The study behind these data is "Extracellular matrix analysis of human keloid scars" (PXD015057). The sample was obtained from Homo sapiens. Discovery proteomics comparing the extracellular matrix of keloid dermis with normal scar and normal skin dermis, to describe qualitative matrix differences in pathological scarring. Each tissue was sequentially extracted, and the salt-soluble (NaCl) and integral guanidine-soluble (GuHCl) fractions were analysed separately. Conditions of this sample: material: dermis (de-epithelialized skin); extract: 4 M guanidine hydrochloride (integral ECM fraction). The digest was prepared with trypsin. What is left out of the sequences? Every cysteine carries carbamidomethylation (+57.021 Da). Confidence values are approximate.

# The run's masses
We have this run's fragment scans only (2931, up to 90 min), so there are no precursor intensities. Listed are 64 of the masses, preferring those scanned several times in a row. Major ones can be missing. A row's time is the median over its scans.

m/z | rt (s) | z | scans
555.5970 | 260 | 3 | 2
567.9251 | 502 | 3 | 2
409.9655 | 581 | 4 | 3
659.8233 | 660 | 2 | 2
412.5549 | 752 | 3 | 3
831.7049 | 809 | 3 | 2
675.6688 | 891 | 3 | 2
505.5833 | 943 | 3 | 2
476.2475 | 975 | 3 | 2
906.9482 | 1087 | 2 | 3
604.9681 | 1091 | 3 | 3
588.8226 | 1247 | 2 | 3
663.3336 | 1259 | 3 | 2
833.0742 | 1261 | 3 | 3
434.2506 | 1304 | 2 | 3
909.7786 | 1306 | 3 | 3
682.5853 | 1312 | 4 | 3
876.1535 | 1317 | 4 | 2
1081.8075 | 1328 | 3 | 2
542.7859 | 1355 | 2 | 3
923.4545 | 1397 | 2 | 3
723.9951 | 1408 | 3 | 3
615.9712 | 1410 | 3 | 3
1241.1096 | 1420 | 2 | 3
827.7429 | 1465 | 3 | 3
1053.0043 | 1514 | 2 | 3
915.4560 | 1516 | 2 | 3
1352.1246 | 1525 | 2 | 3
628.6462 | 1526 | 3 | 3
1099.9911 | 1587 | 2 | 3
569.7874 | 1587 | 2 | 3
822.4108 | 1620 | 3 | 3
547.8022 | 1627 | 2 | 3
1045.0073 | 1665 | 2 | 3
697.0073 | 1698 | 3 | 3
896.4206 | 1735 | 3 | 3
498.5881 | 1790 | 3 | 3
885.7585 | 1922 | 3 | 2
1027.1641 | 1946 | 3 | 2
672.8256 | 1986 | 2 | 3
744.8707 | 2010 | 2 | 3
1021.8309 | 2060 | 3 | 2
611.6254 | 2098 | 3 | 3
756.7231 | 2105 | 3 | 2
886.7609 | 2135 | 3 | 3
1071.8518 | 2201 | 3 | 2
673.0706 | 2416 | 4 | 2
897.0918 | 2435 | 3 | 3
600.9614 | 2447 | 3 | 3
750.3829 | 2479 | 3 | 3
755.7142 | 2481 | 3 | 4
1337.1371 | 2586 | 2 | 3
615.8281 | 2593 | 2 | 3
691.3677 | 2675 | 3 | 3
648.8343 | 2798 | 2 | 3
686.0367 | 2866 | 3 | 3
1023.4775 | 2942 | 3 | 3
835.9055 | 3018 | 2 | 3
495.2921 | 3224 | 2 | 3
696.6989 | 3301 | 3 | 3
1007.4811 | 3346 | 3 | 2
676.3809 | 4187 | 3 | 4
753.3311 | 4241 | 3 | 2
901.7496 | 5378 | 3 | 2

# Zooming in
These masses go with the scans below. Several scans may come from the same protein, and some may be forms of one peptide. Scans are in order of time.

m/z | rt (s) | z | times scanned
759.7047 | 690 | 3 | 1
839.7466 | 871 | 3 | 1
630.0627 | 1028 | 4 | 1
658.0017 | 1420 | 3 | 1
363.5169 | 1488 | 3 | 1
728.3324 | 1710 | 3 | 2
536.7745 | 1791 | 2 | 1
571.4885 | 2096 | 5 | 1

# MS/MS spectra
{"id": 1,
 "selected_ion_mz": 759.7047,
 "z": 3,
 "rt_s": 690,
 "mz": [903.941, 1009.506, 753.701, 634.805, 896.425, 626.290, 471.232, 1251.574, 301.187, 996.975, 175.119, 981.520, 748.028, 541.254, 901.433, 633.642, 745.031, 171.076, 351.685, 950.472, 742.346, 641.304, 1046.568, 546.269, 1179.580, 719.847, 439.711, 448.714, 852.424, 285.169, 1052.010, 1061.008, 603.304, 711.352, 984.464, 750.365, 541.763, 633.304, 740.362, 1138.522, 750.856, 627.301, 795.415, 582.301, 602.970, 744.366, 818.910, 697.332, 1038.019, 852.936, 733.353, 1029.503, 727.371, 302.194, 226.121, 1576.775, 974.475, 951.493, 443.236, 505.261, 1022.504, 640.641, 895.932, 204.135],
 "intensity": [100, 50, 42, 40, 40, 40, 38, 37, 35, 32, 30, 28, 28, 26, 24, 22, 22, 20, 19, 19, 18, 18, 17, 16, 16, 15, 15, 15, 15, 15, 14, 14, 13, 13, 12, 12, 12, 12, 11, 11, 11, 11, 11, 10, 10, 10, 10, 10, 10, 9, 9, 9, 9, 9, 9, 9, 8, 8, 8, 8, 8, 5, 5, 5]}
Best candidate: GARGEP(ox)GPTGLP(ox)GPP(ox)GERGGP(ox)GSR [0.40]
Peak assignments: 903.94 y19(2+); 1009.51 b11; 753.70 parent-H2O(3+); 634.81 y13(2+); 896.43 b10; 626.29 y13-NH3(2+); 471.23 b5; 1251.57 y13-NH3; 996.98 y21(2+); 175.12 y1; 981.52 a11; 541.25 y11-NH3(2+); 171.08 int(P(ox)G); 351.69 y7(2+); 641.30 b7; 546.27 y6; 1179.58 b13; 719.85 y15(2+); 439.71 b10-H2O(2+); 448.71 b10(2+); 285.17 b3; 1052.01 b23(2+); 711.35 y15-NH3(2+); 984.46 y10-NH3; 1138.52 y12-NH3; 818.91 y17(2+); 443.24 a5; 505.26 b11(2+)

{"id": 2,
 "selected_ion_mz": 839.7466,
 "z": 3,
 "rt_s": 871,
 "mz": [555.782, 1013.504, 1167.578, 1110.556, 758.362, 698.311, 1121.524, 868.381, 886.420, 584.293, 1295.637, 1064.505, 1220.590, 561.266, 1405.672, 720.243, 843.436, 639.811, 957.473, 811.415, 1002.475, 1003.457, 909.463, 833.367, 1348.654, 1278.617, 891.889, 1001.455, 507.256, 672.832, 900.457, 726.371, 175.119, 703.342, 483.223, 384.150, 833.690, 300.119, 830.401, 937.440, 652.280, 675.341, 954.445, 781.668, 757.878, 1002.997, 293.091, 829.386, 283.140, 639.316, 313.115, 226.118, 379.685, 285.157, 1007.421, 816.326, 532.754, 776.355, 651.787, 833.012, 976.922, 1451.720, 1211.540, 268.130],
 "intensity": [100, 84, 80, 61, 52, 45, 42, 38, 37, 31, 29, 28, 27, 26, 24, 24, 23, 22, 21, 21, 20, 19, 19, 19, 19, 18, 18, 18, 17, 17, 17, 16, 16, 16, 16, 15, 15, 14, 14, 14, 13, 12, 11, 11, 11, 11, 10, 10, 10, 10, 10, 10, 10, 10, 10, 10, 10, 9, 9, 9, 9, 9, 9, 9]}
Best candidate: GDTGAKGEPGPVGVQGPP(ox)GPAGEEGKR [0.40]
Peak assignments: 555.78 y11(2+); 1013.50 y10; 1167.58 y12; 1110.56 y11; 698.31 b8-H2O; 584.29 y12(2+); 1295.64 y13; 843.44 y8; 639.81 y13-NH3(2+); 957.47 y20-NH3(2+); 1278.62 y13-NH3; 507.26 y10(2+); 900.46 y9; 726.37 y15(2+); 175.12 y1; 384.15 b5-H2O; 675.34 y6; 283.14 int(QGP); 639.32 y13-H2O(2+); 313.12 b4-H2O; 226.12 int(GPA); 285.16 int(GVQ); 1451.72 y15; 268.13 int(GPP(ox))

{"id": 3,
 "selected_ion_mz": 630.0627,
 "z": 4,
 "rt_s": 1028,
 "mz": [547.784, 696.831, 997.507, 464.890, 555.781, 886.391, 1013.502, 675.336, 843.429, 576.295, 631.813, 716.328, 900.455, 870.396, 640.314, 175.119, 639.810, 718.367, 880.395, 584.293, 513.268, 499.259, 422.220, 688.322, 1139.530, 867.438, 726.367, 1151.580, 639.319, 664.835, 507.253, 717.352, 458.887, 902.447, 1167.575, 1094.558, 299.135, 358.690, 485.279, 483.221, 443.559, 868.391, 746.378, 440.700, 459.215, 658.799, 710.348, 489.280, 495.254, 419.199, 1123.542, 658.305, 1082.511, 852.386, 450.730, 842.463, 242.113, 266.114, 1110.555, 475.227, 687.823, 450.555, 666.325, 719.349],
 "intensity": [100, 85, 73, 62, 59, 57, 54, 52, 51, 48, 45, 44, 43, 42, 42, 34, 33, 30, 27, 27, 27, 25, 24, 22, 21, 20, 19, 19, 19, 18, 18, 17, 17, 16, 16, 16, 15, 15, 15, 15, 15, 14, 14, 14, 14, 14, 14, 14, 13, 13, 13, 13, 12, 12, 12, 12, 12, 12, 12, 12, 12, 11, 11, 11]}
Best candidate: GDTGAKGEP(ox)GPVGVQGPPGPAGEEGKR [0.60]; else GDTGAKGEPGP(ox)VGVQGPPGPAGEEGKR [0.10]
These differ only in where the modification sits.
Peak assignments for the first candidate: 547.78 y11(2+); 997.51 y10; 886.39 b10; 675.34 y6; 843.43 y8; 576.30 y12(2+); 631.81 y13-NH3(2+); 716.33 b8; 900.46 y9; 175.12 y1; 718.37 y15(2+); 499.26 y10(2+); 422.22 y8(2+); 688.32 a8; 1139.53 b13; 1151.58 y12; 1094.56 y11; 483.22 b11-H2O(2+); 746.38 y7; 489.28 y4; 1082.51 b12; 450.73 y9(2+)

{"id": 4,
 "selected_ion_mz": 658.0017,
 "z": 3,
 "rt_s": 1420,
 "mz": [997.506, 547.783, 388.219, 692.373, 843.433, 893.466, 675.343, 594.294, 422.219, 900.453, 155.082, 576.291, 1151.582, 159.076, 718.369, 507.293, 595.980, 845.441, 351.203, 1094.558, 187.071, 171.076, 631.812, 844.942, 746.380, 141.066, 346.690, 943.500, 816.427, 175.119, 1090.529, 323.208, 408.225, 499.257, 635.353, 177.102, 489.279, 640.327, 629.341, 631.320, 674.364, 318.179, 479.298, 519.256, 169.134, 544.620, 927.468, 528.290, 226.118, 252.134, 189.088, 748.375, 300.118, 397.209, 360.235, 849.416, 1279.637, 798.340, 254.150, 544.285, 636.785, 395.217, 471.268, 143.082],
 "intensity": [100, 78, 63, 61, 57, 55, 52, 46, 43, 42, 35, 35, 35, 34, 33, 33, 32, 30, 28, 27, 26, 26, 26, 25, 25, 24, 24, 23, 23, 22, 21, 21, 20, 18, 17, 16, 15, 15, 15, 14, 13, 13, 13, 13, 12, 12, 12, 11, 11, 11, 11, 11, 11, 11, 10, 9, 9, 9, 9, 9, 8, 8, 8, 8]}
Best candidate: GEPGPVGVQGPPGPAGEEGKR [0.99]
Peak assignments: 997.51 y10; 547.78 y11(2+); 843.43 y8; 893.47 y19(2+); 675.34 y6; 594.29 b7; 422.22 y8(2+); 900.45 y9; 155.08 int(PG); 576.29 y12(2+); 1151.58 y12; 159.08 a2; 718.37 y15(2+); 507.29 int(PGPVGV); 595.98 y19(3+); 845.44 y18(2+) 13C; 351.20 int(PGPV); 1094.56 y11; 187.07 b2; 631.81 y13-NH3(2+); 844.94 y18(2+); 746.38 y7; 816.43 y17(2+); 175.12 y1; 408.23 int(PGPVG); 499.26 y10(2+); 489.28 y4; 640.33 y13(2+); 631.32 y13-H2O(2+); 519.26 b6-H2O; 226.12 int(GPA); 252.13 int(PGP); 360.24 y3; 1279.64 y13; 254.15 int(GPV); 471.27 y4-H2O

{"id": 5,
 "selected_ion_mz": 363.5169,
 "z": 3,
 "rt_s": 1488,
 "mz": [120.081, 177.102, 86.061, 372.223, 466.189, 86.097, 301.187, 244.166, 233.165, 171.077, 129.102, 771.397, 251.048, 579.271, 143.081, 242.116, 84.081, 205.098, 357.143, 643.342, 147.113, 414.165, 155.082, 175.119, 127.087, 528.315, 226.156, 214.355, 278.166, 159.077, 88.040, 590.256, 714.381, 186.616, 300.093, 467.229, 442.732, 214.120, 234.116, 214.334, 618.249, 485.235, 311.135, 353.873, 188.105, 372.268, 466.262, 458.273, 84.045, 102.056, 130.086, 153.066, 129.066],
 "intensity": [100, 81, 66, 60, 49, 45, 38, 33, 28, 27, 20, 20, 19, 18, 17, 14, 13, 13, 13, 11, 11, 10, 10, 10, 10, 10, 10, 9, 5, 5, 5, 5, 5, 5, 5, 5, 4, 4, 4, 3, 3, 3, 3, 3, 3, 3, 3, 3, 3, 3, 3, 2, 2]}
Best candidate: GFP(ox)GADGVAGPK [0.90]
Peak assignments: 120.08 imm. F; 177.10 a2; 372.22 y4; 301.19 y3; 244.17 y2; 171.08 int(P(ox)G); 129.10 y1-H2O; 771.40 y9; 143.08 int(P(ox)G-CO); 242.12 int(P(ox)GA); 84.08 imm. K-NH3; 205.10 b2; 357.14 int(P(ox)GAD); 643.34 y7; 147.11 y1; 414.17 int(P(ox)GADG); 155.08 int(GP); 127.09 int(GP-CO); 528.32 y6; 226.16 y2-H2O; 88.04 imm. D; 590.26 a7; 714.38 y8; 186.62 y4(2+); 442.73 y10(2+); 618.25 b7; 130.09 y1-NH3; 129.07 int(GA)

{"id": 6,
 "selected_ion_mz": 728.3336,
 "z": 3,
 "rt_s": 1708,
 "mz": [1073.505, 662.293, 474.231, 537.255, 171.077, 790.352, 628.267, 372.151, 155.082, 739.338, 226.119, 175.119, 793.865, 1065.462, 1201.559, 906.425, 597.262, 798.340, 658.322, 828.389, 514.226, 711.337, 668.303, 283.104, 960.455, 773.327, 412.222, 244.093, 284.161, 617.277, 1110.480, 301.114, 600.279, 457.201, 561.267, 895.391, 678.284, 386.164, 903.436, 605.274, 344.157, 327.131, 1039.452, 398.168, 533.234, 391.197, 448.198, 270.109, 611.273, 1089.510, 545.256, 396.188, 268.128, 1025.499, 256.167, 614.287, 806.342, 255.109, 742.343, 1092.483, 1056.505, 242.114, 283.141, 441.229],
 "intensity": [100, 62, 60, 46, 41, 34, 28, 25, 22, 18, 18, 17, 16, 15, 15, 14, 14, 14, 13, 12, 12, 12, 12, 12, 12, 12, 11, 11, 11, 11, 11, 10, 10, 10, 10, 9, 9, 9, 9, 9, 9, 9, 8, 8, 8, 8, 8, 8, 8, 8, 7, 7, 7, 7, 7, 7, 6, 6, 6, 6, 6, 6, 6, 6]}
Best candidate: GDAGAPGAP(ox)GSQGAP(ox)GLQGMP(ox)GER [0.70]
Peak assignments: 1073.51 y10; 662.29 y6; 474.23 y4; 537.26 y10(2+); 171.08 int(P(ox)G); 790.35 y7; 372.15 b5; 155.08 int(PG); 226.12 int(GAP); 175.12 y1; 793.87 y16(2+); 1201.56 y12; 906.43 y19(2+); 597.26 b8; 514.23 int(P(ox)GSQGA); 283.10 b4-H2O; 960.46 y9; 773.33 y7-NH3; 412.22 int(P(ox)GLQ); 244.09 b3; 284.16 int(P(ox)GL); 1110.48 b14; 301.11 b4; 600.28 int(P(ox)GLQGM); 457.20 y4-NH3; 386.16 int(P(ox)GSQ); 903.44 y8; 605.27 y5; 344.16 y3-NH3; 1039.45 b13; 396.19 int(PGAP(ox)G); 242.11 int(GAP(ox)); 283.14 int(GAPG)

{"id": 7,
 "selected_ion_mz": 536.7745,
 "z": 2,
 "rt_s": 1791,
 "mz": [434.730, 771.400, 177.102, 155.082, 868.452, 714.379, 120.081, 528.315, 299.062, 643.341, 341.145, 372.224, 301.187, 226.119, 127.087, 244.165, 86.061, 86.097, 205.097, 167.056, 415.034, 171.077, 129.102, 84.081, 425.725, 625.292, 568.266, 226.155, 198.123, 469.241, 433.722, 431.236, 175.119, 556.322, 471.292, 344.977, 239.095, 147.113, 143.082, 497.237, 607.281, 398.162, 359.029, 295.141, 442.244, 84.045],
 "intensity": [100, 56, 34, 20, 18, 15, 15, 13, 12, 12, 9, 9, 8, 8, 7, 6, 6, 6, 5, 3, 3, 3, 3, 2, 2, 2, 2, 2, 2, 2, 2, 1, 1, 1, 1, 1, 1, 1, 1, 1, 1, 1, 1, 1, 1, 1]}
Against scan 5, this peptide measures about 15.99 Da lighter. Shared peaks include that scan's y1, y2, y3, y4, y6, y7, y8 and y9. Moved by the same mass, divided by the ion's charge: scan 5's y10(2+) to 434.73.
Best candidate: GFPGADGVAGPK [0.99]
Peak assignments: 434.73 y10(2+); 771.40 y9; 177.10 a2; 155.08 int(PG); 868.45 y10; 714.38 y8; 120.08 imm. F; 528.32 y6; 643.34 y7; 341.15 int(PGAD); 372.22 y4; 301.19 y3; 226.12 int(PGA); 127.09 int(PG-CO); 244.17 y2; 205.10 b2; 129.10 y1-H2O; 84.08 imm. K-NH3; 425.73 y10-H2O(2+); 226.16 y2-H2O; 471.29 y5; 147.11 y1; 497.24 int(PGADGV)

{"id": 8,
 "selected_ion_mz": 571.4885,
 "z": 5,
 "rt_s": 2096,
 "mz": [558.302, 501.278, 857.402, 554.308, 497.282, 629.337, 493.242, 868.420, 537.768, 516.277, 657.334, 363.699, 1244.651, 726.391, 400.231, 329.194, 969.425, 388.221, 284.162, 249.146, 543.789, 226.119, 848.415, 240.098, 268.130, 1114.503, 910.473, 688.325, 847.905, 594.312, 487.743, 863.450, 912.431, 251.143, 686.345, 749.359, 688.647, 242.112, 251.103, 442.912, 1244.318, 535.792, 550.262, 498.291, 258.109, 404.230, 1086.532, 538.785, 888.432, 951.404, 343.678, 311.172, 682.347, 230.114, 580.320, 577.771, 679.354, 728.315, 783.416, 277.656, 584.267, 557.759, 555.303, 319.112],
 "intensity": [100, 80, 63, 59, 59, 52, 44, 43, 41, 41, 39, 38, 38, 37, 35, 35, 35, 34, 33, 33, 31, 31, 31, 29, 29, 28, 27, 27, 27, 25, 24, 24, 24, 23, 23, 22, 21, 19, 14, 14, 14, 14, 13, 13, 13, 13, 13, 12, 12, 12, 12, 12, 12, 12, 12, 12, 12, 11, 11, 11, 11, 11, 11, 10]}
Best candidate: GLTGPIGPP(ox)GPAGAPGDKGESGPSGPAGPTGAR [0.30]
Peak assignments: 558.30 y6; 501.28 y5; 629.34 y7; 493.24 int(PP(ox)GPAG); 363.70 y8(2+); 726.39 y8; 226.12 int(GPA); 268.13 int(GPP(ox)); 847.91 y19(2+); 863.45 b10; 251.14 y5(2+); 242.11 int(SGP); 404.23 y4; 311.17 b4-H2O; 230.11 int(TGA); 783.42 y9; 584.27 int(PGDKGE)

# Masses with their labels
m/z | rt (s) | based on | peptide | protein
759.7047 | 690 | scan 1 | GARGEP(ox)GPTGLP(ox)GPP(ox)GERGGP(ox)GSR (only a guess) | COL1A1, if the peptide is right
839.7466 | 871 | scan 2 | GDTGAKGEPGPVGVQGPP(ox)GPAGEEGKR (only a guess) | COL1A1, if the peptide is right
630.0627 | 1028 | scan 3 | GDTGAKGEP(ox)GPVGVQGPPGPAGEEGKR (uncertain) | COL1A1, if the peptide is right
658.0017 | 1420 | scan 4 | GEPGPVGVQGPPGPAGEEGKR | COL1A1
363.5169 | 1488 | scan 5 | GFP(ox)GADGVAGPK | COL1A1
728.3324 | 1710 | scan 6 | GDAGAPGAP(ox)GSQGAP(ox)GLQGMP(ox)GER (uncertain) | COL1A1, if the peptide is right
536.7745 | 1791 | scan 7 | GFPGADGVAGPK | COL1A1
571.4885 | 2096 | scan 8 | GLTGPIGPP(ox)GPAGAPGDKGESGPSGPAGPTGAR (only a guess) | COL1A1, if the peptide is right

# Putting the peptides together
- Scans 4, 5 and 7: 2 peptides of Collagen alpha-1(I) chain (COL1A1, P02452). These scans cover residues 449-469 and 494-505 of its 1464 residues. Scans 1, 2, 3, 6 and 8 may belong here too.